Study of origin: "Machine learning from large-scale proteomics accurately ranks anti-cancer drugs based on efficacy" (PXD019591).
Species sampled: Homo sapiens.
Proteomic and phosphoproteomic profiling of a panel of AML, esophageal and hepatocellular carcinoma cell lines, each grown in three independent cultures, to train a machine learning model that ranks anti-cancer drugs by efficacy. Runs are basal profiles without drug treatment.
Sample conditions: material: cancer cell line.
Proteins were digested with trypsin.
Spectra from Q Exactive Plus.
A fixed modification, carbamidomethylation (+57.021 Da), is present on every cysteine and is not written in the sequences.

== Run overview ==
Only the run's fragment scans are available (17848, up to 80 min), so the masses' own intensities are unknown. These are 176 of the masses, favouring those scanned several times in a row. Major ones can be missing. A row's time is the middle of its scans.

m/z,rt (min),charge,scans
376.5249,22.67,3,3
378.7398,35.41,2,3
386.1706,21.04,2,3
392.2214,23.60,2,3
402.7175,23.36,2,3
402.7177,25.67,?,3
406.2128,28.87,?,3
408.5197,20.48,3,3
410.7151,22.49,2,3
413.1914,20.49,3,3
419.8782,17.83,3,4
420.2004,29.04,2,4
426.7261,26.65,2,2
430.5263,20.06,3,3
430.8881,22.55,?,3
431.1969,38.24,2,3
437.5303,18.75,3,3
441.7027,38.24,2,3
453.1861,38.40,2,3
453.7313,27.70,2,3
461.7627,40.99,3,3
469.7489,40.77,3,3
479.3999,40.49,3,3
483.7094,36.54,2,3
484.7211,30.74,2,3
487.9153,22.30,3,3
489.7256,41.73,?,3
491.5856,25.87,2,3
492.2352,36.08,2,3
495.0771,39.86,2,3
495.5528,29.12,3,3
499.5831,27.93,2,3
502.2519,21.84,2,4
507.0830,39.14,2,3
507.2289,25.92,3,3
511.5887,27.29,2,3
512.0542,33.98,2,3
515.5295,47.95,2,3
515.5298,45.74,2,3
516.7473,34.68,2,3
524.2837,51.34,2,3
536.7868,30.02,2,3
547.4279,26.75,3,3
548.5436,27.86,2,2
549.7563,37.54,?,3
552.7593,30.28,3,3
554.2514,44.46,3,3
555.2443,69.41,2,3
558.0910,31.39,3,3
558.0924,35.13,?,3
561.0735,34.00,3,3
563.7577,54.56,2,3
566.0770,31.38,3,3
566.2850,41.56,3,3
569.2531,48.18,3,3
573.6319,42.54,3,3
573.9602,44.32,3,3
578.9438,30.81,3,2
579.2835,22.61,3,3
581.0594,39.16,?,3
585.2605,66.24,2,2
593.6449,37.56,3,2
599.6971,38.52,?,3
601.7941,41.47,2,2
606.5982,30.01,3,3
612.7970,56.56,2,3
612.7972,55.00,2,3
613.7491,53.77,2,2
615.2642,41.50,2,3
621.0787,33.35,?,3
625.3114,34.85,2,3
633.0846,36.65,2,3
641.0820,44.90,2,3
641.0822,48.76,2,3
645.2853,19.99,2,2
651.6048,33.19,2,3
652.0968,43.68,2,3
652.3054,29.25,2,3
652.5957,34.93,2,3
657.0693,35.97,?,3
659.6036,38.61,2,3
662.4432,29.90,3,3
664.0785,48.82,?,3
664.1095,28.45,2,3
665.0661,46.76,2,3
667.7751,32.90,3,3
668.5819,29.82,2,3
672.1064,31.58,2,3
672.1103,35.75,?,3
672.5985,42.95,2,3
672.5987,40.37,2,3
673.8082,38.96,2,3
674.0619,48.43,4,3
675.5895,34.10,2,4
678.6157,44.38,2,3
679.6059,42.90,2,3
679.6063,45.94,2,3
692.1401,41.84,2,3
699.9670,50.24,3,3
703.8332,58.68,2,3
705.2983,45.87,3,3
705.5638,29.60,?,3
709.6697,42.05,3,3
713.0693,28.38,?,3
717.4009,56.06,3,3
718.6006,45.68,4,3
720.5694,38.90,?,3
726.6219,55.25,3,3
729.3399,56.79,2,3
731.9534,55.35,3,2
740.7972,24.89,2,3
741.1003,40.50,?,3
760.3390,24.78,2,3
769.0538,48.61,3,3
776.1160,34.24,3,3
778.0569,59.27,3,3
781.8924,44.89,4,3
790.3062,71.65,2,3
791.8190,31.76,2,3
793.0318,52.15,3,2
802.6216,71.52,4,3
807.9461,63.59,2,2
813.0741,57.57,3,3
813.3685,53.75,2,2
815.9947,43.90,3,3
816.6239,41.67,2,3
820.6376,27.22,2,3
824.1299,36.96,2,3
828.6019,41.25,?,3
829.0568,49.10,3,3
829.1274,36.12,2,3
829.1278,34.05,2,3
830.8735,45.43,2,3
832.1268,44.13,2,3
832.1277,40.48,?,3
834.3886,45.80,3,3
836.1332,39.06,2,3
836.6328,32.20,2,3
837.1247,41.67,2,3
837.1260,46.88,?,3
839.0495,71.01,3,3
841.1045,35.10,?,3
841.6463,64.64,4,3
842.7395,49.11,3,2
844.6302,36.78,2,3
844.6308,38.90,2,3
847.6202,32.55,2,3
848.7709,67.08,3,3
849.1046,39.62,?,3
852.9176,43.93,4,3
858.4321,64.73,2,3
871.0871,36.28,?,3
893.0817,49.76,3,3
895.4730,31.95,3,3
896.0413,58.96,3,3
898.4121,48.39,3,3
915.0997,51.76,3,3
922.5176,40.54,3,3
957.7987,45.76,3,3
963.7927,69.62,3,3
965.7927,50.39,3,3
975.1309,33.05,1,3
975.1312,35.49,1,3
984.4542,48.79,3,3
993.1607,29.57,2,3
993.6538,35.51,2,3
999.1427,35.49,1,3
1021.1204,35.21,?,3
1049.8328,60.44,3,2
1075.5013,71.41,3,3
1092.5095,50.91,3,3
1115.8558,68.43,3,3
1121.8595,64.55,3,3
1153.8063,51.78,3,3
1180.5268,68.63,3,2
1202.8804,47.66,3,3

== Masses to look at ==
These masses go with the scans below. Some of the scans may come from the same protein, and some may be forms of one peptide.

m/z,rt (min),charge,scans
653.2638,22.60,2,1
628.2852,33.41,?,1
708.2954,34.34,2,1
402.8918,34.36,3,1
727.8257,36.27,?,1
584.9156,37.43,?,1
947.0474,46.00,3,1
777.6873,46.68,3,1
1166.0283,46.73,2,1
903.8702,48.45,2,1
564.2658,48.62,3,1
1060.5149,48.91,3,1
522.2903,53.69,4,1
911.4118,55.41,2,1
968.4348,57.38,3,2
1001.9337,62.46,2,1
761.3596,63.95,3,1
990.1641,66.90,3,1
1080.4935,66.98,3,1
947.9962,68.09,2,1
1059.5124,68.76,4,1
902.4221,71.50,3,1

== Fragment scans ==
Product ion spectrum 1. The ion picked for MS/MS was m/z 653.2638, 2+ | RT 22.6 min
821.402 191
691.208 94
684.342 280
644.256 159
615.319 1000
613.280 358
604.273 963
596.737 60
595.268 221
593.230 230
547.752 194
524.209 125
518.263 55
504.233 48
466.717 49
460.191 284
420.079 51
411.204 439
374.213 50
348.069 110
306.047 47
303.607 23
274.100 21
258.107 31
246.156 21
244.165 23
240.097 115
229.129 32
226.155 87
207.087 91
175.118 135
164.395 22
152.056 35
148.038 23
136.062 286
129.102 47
Best candidate: [+42.0106]-ASGEHS[+79.9663]PGSGAAR
Certainty: firm
Protein: Aminopeptidase B (RNPEP, Q9H4A4)
Fragment matches: y_1 (175.118); y_2-NH3 (229.129); b_3-H2O (240.097); y_2 (246.156); b_3 (258.107); y_4 (374.213); y_9-H3PO4++ (411.204); y_9++ (460.191); y_11-H3PO4++ (504.233); y_6 (518.263); b_5 (524.209); y_12-H3PO4++ (547.752); b_6-H3PO4 (593.230); y_12++ (596.737); precursor-H3PO4++ (604.273); y_7 (615.319); precursor-H2O++ (644.256); y_8-H3PO4 (684.342); b_6 (691.208); y_9-H3PO4 (821.402)

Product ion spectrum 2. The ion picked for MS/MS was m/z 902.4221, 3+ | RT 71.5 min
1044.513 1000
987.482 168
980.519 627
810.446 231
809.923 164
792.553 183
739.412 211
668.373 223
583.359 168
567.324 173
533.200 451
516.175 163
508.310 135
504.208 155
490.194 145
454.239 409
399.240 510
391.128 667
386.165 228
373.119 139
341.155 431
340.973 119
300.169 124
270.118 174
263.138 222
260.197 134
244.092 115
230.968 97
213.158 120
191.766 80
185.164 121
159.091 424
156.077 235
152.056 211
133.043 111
Best candidate: VLWLADCDVSDSSCSSLAATLLANH
Certainty: good
Protein: Ribonuclease inhibitor (RNH1, P13489)
Fragment matches: Imm-C(cam) (133.043); y_1 (156.077); Imm-W (159.091); a_2 (185.164); b_2 (213.158); y_2 (270.118); y_3 (341.155); b_3 (399.240); y_4 (454.239); y_5 (567.324); b_5 (583.359); y_6 (668.373); y_7 (739.412); y_8 (810.446)

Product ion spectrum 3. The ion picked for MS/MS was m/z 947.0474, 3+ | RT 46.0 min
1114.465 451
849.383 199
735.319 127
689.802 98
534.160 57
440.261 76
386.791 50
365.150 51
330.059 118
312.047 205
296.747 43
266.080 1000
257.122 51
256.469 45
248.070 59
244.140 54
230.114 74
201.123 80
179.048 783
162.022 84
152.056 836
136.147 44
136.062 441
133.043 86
Best candidate: SRT[+79.9663]LS[+79.9663]QSSESGTLSSGPPGHTMEVSC
Certainty: speculative
Close rivals: S[+79.9663]RTLS[+79.9663]QSSESGTLSSGPPGHTMEVSC - speculative
Protein: Protein NDRG2 (NDRG2, Q9UN36), if the peptide is right
Fragment matches (best match): Imm-C(cam) (133.043); y_1 (179.048); int LS (201.123); b_2 (244.140); y_2-H2O (248.070); y_2 (266.080); y_3 (365.150); b_4-H3PO4 (440.261); b_6-H3PO4 (735.319); y_10 (1114.465)

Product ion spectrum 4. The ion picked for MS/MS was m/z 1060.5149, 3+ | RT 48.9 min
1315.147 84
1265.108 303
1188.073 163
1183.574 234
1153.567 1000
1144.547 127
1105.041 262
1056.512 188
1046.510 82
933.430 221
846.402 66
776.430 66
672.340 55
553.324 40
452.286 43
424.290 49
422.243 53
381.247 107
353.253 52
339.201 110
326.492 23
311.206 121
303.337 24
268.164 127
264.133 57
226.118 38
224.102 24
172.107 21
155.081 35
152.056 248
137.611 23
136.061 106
Best candidate: APGLITPGS[+79.9663]PPPAQQNQYVHISSSPQNTGR
Certainty: good
Protein: Ataxin-1 (ATXN1, P54253)
Fragment matches: int PG (155.081); b_3 (226.118); int PGL (268.164); a_4 (311.206); b_4 (339.201); int PGLI (381.247); a_5 (424.290); b_5 (452.286); b_6 (553.324); y_6 (672.340); b_9-H3PO4 (776.430); y_8 (846.402); y_9 (933.430); y_10 (1046.510); y_19++ (1056.512); y_20++ (1105.041); y_21-H2O++ (1144.547); y_21++ (1153.567); y_11 (1183.574); y_22-H3PO4++ (1188.073); y_24-H3PO4++ (1265.108)

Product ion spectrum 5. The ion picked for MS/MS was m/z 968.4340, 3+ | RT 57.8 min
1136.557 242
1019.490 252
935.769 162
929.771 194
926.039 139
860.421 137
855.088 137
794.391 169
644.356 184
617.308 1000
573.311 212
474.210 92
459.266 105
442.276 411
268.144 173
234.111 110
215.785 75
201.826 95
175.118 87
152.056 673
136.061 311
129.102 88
Best candidate: EDLAYMNHIMVSVS[+79.9663]PPEEHAMPIGR
Certainty: tentative
Close rivals: EDLAYMNHIMVS[+79.9663]VSPPEEHAMPIGR - speculative
Protein: Transcription factor ETV6 (ETV6, P41212)
Fragment matches (best match): y_1 (175.118); y_4 (442.276); y_5 (573.311); y_11++ (617.308); y_6 (644.356); y_15-H3PO4++ (794.391); precursor-H3PO4+++ (935.769); y_10 (1136.557)

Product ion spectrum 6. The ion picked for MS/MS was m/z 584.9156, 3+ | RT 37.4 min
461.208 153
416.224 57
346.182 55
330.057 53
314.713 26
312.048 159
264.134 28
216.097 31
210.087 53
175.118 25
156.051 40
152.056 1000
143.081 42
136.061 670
Best candidate: SRTAS[+79.9663]LTSAAS[+79.9663]VDGNR
Certainty: speculative
Close rivals: SRTASLTS[+79.9663]AAS[+79.9663]VDGNR - speculative; SRTAS[+79.9663]LTS[+79.9663]AASVDGNR - speculative; SRTASLT[+79.9663]SAAS[+79.9663]VDGNR - speculative
Protein: Protein NDRG2 (NDRG2, Q9UN36), if the peptide is right
Fragment matches (best match): y_1 (175.118); y_3 (346.182); b_4 (416.224); y_4 (461.208)

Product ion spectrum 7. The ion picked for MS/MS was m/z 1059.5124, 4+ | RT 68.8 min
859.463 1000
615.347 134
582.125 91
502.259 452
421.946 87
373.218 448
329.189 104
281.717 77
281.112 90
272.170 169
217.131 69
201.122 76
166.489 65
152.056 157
Best candidate: VTIQELTAPLLTTAQAKPGETQEEETNS[+79.9663]GEEPFIETPR
Certainty: speculative
Close rivals: VTIQELT[+79.9663]APLLTTAQAKPGETQEEETNSGEEPFIETPR - speculative; VTIQELTAPLLTTAQAKPGETQEEET[+79.9663]NSGEEPFIETPR - speculative; VTIQELTAPLLT[+79.9663]TAQAKPGETQEEETNSGEEPFIETPR - speculative
Protein: Beclin-1 (BECN1, Q14457), if the peptide is right
Fragment matches (best match): b_2 (201.122); y_2 (272.170); y_3 (373.218); y_4 (502.259); y_5 (615.347); y_7 (859.463)

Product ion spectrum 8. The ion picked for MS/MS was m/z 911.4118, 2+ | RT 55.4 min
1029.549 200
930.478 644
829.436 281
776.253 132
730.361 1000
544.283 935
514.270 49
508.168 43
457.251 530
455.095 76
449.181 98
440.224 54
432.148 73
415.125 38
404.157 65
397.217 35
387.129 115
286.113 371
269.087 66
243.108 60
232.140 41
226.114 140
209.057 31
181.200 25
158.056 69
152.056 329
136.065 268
Best candidate: [+43.0058]-NQYDNDVTVWSPQGR
Certainty: good
Protein: Proteasome subunit alpha type-1 (PSMA1, P25786)
Fragment matches: b_1 (158.056); y_2 (232.140); b_2-NH3 (269.087); b_2 (286.113); b_3-NH3 (432.148); y_4-NH3 (440.224); b_3 (449.181); y_4 (457.251); int YDND (508.168); y_5 (544.283); y_6 (730.361); b_6-NH3 (776.253); y_7 (829.436); y_8 (930.478); y_9 (1029.549)

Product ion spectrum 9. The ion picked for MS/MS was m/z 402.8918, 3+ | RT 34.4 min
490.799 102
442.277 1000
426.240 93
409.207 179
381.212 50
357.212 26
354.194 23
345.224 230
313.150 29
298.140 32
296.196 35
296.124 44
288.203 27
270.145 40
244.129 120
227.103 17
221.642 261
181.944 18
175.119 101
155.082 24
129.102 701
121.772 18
Best candidate: KDS[+79.9663]LLKPGLR
Certainty: firm
Protein: Leucine-rich repeat and calponin homology domain-containing protein 4 (LRCH4, O75427)
Fragment matches: int PG (155.082); y_1 (175.119); y_4++ (221.642); b_2-NH3 (227.103); b_2 (244.129); y_2 (288.203); b_3-H3PO4 (313.150); y_3 (345.224); y_4 (442.277); y_9-H3PO4++ (490.799)

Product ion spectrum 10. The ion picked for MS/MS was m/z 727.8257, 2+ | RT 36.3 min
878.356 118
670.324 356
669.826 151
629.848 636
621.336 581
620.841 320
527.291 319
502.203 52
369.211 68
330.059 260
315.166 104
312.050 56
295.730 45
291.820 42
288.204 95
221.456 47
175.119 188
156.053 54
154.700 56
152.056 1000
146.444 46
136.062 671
Best candidate: QSVVY[+79.9663]GGKS[+79.9663]TIR
Certainty: speculative
Close rivals: QSVVY[+79.9663]GGKST[+79.9663]IR - speculative; QSVVYGGKS[+79.9663]T[+79.9663]IR - speculative; QS[+79.9663]VVY[+79.9663]GGKSTIR - speculative
Protein: U4/U6 small nuclear ribonucleoprotein Prp31 (PRPF31, Q8WWY3)
Fragment matches (best match): y_1 (175.119); y_2 (288.204); b_3 (315.166)

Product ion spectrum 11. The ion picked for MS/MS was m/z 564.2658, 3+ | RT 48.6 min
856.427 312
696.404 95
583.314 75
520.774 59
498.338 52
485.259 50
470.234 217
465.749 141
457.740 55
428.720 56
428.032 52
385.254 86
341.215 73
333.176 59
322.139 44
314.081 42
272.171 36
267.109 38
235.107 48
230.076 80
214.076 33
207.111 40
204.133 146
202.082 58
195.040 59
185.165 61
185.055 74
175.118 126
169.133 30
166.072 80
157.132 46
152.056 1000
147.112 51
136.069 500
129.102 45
Best candidate: DNNGSYALCLLHEGK
Certainty: firm
Protein: Tyrosine-protein kinase SYK (SYK, P43405)
Fragment matches: y_1-H2O (129.102); y_1 (147.112); a_2 (202.082); y_2 (204.133); b_2 (230.076); int SYA (322.139); y_3 (333.176); y_7++ (428.720); y_4 (470.234); y_8++ (485.259); y_9++ (520.774); y_5 (583.314); y_6 (696.404); y_7 (856.427)

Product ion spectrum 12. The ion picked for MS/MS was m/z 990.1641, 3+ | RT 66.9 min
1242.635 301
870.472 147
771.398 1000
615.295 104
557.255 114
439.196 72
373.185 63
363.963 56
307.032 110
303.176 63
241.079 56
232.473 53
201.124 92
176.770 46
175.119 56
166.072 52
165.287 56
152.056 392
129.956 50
Best candidate: DLEQAISQRIQTN[+0.9840]NNPFQVPIEEQR
Certainty: speculative
Close rivals: DLEQAISQRIQTNNN[+0.9840]PFQVPIEEQR - speculative; DLEQAISQRIQTNN[+0.9840]NPFQVPIEEQR - speculative; DLEQAISQRIQ[+0.9840]TNNNPFQVPIEEQR - speculative
Protein: Transcription factor p65 (RELA, Q04206), if the peptide is right
Fragment matches (best match): y_1 (175.119); a_2 (201.124); y_2 (303.176); int PFQ (373.185); b_5 (557.255); y_6 (771.398); y_7 (870.472); y_10 (1242.635)

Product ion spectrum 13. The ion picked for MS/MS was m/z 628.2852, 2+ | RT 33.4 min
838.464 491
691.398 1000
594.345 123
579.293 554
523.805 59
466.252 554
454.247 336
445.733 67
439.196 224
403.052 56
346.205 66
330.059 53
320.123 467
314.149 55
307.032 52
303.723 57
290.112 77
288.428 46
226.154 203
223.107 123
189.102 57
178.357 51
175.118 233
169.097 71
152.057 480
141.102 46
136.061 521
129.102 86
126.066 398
Best candidate: SYS[+79.9663]FPKPGHR
Certainty: good
Close rivals: S[+79.9663]YSFPKPGHR - speculative
Protein: Tyrosine-protein kinase SYK (SYK, P43405)
Fragment matches (best match): y_1 (175.118); a_2 (223.107); int PK (226.154); b_3-H3PO4 (320.123); y_6++ (346.205); y_8-H3PO4++ (454.247); y_4 (466.252); precursor-H3PO4++ (579.293); y_5 (594.345); y_6 (691.398); y_7 (838.464)

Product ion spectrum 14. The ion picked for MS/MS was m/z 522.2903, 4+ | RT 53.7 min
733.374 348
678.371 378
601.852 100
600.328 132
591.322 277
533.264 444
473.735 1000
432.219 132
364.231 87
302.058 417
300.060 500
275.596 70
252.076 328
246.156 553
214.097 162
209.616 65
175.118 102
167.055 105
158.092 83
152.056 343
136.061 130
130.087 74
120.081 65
Best candidate: ILHVDNHIGISIAGLTADAR
Certainty: good
Protein: Proteasome subunit alpha type-1 (PSMA1, P25786)
Fragment matches: y_1-NH3 (158.092); y_1 (175.118); y_2 (246.156); b_3 (364.231); y_4 (432.219); y_5 (533.264); b_11-H2O++ (591.322); b_11++ (600.328)

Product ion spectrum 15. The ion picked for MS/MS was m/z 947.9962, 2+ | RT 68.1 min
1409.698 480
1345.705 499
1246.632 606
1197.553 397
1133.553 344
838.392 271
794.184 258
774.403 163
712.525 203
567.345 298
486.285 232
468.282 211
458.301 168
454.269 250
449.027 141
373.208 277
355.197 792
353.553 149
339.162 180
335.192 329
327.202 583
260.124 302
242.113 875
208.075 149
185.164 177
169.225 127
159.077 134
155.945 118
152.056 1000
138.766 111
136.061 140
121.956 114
Best candidate: TGTIIVIDMLM[+15.9949]ENISTK
Certainty: good
Protein: Tyrosine-protein phosphatase non-receptor type 6 (PTPN6, P29350)
Fragment matches: b_2 (159.077); b_3-H2O (242.113); b_3 (260.124); y_3 (335.192); b_4-H2O (355.197); b_4 (373.208); b_5-H2O (468.282); b_5 (486.285); b_6-H2O (567.345); y_7-CH4SO (774.403); y_7 (838.392); y_10-CH4SO (1133.553); y_10 (1197.553); y_11-CH4SO (1246.632); y_12-CH4SO (1345.705); y_12 (1409.698)

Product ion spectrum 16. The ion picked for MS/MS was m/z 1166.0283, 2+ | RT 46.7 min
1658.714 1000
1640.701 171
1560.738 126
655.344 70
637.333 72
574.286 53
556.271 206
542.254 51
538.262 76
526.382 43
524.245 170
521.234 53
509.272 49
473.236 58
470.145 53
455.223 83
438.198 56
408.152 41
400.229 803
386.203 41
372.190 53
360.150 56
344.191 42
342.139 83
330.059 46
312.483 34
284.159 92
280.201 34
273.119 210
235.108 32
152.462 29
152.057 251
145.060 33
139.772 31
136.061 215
Best candidate: SGQSLTVPESTYTS[+79.9663]IQGDPQR
Certainty: tentative
Close rivals: SGQSLTVPESTYT[+79.9663]SIQGDPQR - speculative; SGQSLTVPES[+79.9663]TYTSIQGDPQR - speculative; SGQSLTVPEST[+79.9663]YTSIQGDPQR - speculative
Protein: Phosphoprotein associated with glycosphingolipid-enriched microdomains 1 (PAG1, Q9NWQ8), if the peptide is right
Fragment matches (best match): b_2 (145.060); b_3 (273.119); b_4-H2O (342.139); b_4 (360.150); int GQSL (386.203); y_3 (400.229); b_5-H2O (455.223); b_5 (473.236); b_6-H2O (556.271); b_6 (574.286); b_7-H2O (655.344); y_14-H3PO4 (1560.738); y_14-H2O (1640.701); y_14 (1658.714)

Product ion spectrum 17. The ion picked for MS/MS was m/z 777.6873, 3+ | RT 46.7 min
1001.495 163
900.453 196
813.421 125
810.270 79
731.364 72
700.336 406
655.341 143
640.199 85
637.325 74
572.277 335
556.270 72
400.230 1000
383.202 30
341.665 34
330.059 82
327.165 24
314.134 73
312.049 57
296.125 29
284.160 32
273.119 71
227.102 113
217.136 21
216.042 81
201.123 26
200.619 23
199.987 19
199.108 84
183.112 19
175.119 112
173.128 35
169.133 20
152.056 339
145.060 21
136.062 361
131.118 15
Best candidate: SGQSLT[+79.9663]VPESTYTSIQGDPQR
Certainty: tentative
Close rivals: SGQS[+79.9663]LTVPESTYTSIQGDPQR - speculative; SGQSLTVPES[+79.9663]TYTSIQGDPQR - speculative; SGQSLTVPESTY[+79.9663]TSIQGDPQR - speculative
Protein: Phosphoprotein associated with glycosphingolipid-enriched microdomains 1 (PAG1, Q9NWQ8)
Fragment matches (best match): b_2 (145.060); int SL-CO (173.128); y_1 (175.119); int SL-H2O (183.112); int PE-CO (199.108); y_3++ (200.619); int SL (201.123); int PE (227.102); b_3 (273.119); int PES-H2O (296.125); int PES (314.134); y_6-H2O++ (341.665); y_3-NH3 (383.202); y_3 (400.230); b_6-H3PO4 (556.270); y_5 (572.277); b_7-H3PO4 (655.341); y_6 (700.336); y_7 (813.421); y_8 (900.453); y_9 (1001.495)

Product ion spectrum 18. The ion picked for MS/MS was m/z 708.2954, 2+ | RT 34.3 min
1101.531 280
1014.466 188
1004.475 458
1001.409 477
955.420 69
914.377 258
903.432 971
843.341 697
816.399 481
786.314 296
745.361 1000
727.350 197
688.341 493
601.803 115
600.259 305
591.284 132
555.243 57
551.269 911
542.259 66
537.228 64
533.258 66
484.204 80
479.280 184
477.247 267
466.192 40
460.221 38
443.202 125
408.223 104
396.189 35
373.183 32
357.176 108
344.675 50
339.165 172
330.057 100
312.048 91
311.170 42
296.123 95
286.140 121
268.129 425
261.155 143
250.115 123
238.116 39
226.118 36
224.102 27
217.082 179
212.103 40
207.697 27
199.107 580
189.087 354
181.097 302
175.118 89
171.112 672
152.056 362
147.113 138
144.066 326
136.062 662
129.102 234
Best candidate: DTPTSAGPNS[+79.9663]FNK
Certainty: firm
Protein: PEST proteolytic signal-containing nuclear protein (PCNP, Q8WW12)
Fragment matches: y_1-H2O (129.102); y_1 (147.113); int TP-CO (171.112); int TP-H2O (181.097); a_2 (189.087); int TP (199.107); int PN (212.103); b_2 (217.082); int AGP (226.118); y_2 (261.155); a_3 (286.140); b_3-H2O (296.123); y_6-H3PO4++ (344.675); int PTSA (357.176); y_7-H3PO4++ (373.183); y_3 (408.223); y_4-H3PO4 (477.247); b_5-H2O (484.204); y_11-H3PO4++ (551.269); b_6-H2O (555.243); y_5-H3PO4 (591.284); y_11++ (600.259); y_6-H3PO4 (688.341); y_7-H3PO4 (745.361); y_6 (786.314); y_8-H3PO4 (816.399); y_7 (843.341); y_9-H3PO4 (903.432); y_8 (914.377); y_9 (1001.409); y_10-H3PO4 (1004.475); y_11-H3PO4 (1101.531)

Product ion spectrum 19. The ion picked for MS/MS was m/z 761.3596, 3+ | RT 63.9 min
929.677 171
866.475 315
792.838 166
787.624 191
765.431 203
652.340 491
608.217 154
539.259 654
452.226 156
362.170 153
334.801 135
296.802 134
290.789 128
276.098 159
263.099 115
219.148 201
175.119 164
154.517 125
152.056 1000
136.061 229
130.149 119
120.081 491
Best candidate: VFDFELSSQDM[+15.9949]TTLLSYNR
Certainty: good
Protein: Aldo-keto reductase family 1 member B1 (AKR1B1, P15121)
Fragment matches: Imm-F (120.081); y_1 (175.119); a_2 (219.148); b_3 (362.170); y_3 (452.226); y_4 (539.259); y_5 (652.340); y_6 (765.431); y_7 (866.475)

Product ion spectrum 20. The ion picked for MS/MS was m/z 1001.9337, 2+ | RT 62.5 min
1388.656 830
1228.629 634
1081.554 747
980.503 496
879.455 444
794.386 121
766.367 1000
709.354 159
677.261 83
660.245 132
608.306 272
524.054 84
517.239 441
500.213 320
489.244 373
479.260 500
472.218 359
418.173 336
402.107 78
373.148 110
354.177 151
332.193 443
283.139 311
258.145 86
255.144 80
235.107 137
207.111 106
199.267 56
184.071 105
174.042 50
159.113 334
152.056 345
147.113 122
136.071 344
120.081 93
Best candidate: YAS[+79.9663]NVCFTTLGTEFGQK
Certainty: firm
Protein: Sacsin (SACS, Q9NZJ4)
Fragment matches: Imm-F (120.081); y_1 (147.113); a_2 (207.111); b_2 (235.107); y_2-NH3 (258.145); y_3 (332.193); b_3 (402.107); b_4-H3PO4 (418.173); y_4 (479.260); b_5-H3PO4 (517.239); y_5 (608.306); y_6 (709.354); y_7 (766.367); y_8 (879.455); y_9 (980.503); y_10 (1081.554); y_11 (1228.629); y_12 (1388.656)

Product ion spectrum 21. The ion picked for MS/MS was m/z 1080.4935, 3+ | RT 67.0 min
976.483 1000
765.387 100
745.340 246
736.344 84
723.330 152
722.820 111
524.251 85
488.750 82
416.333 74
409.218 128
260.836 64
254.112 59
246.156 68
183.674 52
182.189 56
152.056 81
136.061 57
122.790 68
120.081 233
Best candidate: QSGLGSQCTGLFSTTVLGGSS[+79.9663]SAPNLQDYAR
Certainty: speculative
Close rivals: QSGLGSQCTGLFSTTVLGGSSS[+79.9663]APNLQDYAR - speculative; QSGLGSQCTGLFSTTVLGGS[+79.9663]SSAPNLQDYAR - speculative
Protein: Inositol hexakisphosphate and diphosphoinositol-pentakisphosphate kinase 1 (PPIP5K1, Q6PFW1), if the peptide is right
Fragment matches (best match): Imm-F (120.081); y_2 (246.156); y_4-NH3++ (254.112); y_3 (409.218); y_8++ (488.750); y_4 (524.251); y_6 (765.387); y_8 (976.483)

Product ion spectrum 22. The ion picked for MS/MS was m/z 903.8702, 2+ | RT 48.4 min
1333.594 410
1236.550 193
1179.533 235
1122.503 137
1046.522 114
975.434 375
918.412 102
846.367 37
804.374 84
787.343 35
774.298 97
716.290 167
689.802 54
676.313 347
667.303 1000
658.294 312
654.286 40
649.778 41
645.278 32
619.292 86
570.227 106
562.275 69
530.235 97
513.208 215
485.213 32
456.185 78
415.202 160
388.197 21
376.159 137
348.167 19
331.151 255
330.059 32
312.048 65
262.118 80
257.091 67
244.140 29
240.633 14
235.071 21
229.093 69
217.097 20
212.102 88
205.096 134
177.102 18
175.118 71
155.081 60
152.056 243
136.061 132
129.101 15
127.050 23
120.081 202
Best candidate: FGGNPGGFGNQGGFGNS[+79.9663]R
Certainty: firm
Protein: TAR DNA-binding protein 43 (TARDBP, Q13148)
Fragment matches: Imm-F (120.081); int PG (155.081); y_1 (175.118); a_2 (177.102); b_2 (205.096); int NP (212.102); int GGN (229.093); y_2-H3PO4 (244.140); b_3 (262.118); a_4 (348.167); b_4 (376.159); y_4-H3PO4 (415.202); b_5-NH3 (456.185); b_6-NH3 (513.208); b_6 (530.235); y_5-H3PO4 (562.275); b_7-NH3 (570.227); y_6-H3PO4 (619.292); y_14-H3PO4++ (667.303); y_7-H3PO4 (676.313); y_14++ (716.290); y_7 (774.298); y_8-H3PO4 (804.374); y_9-H3PO4 (918.412); y_10-H3PO4 (975.434); y_11-H3PO4 (1122.503); y_12-H3PO4 (1179.533); y_13-H3PO4 (1236.550)

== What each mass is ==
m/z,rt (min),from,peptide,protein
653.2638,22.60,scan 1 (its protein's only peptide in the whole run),[+42.0106]-ASGEHS[+79.9663]PGSGAAR,RNPEP (rests on one peptide)
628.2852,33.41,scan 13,SYS[+79.9663]FPKPGHR (site uncertain),SYK
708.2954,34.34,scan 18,DTPTSAGPNS[+79.9663]FNK,PCNP
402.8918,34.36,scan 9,KDS[+79.9663]LLKPGLR,LRCH4
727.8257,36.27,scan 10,QSVVY[+79.9663]GGKS[+79.9663]TIR (site uncertain),PRPF31
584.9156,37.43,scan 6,SRTAS[+79.9663]LTSAAS[+79.9663]VDGNR (only a guess),"NDRG2, if the peptide is right"
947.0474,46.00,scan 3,SRT[+79.9663]LS[+79.9663]QSSESGTLSSGPPGHTMEVSC (only a guess),"NDRG2, if the peptide is right"
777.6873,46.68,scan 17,SGQSLT[+79.9663]VPESTYTSIQGDPQR (site uncertain),PAG1
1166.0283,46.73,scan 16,SGQSLTVPESTYTS[+79.9663]IQGDPQR (only a guess),"PAG1, if the peptide is right"
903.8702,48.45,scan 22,FGGNPGGFGNQGGFGNS[+79.9663]R,TARDBP
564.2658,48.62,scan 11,DNNGSYALCLLHEGK,SYK
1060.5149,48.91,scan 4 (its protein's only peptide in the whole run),APGLITPGS[+79.9663]PPPAQQNQYVHISSSPQNTGR,ATXN1 (rests on one peptide)
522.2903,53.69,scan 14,ILHVDNHIGISIAGLTADAR,PSMA1
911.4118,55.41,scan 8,[+43.0058]-NQYDNDVTVWSPQGR,PSMA1
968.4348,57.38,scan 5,EDLAYMNHIMVSVS[+79.9663]PPEEHAMPIGR (site uncertain),ETV6
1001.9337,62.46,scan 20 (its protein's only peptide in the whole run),YAS[+79.9663]NVCFTTLGTEFGQK,SACS (rests on one peptide)
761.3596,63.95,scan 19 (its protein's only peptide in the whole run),VFDFELSSQDM[+15.9949]TTLLSYNR,AKR1B1 (rests on one peptide)
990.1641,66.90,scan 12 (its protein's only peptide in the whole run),DLEQAISQRIQTN[+0.9840]NNPFQVPIEEQR (only a guess),"RELA, if the peptide is right (rests on one peptide)"
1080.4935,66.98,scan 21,QSGLGSQCTGLFSTTVLGGSS[+79.9663]SAPNLQDYAR (only a guess),"PPIP5K1, if the peptide is right"
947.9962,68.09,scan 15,TGTIIVIDMLM[+15.9949]ENISTK,PTPN6
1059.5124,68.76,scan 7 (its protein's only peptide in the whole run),VTIQELTAPLLTTAQAKPGETQEEETNS[+79.9663]GEEPFIETPR (only a guess),"BECN1, if the peptide is right (rests on one peptide)"
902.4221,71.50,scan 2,VLWLADCDVSDSSCSSLAATLLANH,RNH1

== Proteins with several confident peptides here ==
- Scans 8 and 14: 2 peptides of Proteasome subunit alpha type-1 (PSMA1, P25786). These scans cover residues 4-18 and 63-82 of its 263 residues.
- Scans 11 and 13: 2 peptides of Tyrosine-protein kinase SYK (SYK, P43405). These scans cover residues 198-212 and 295-304 of its 635 residues.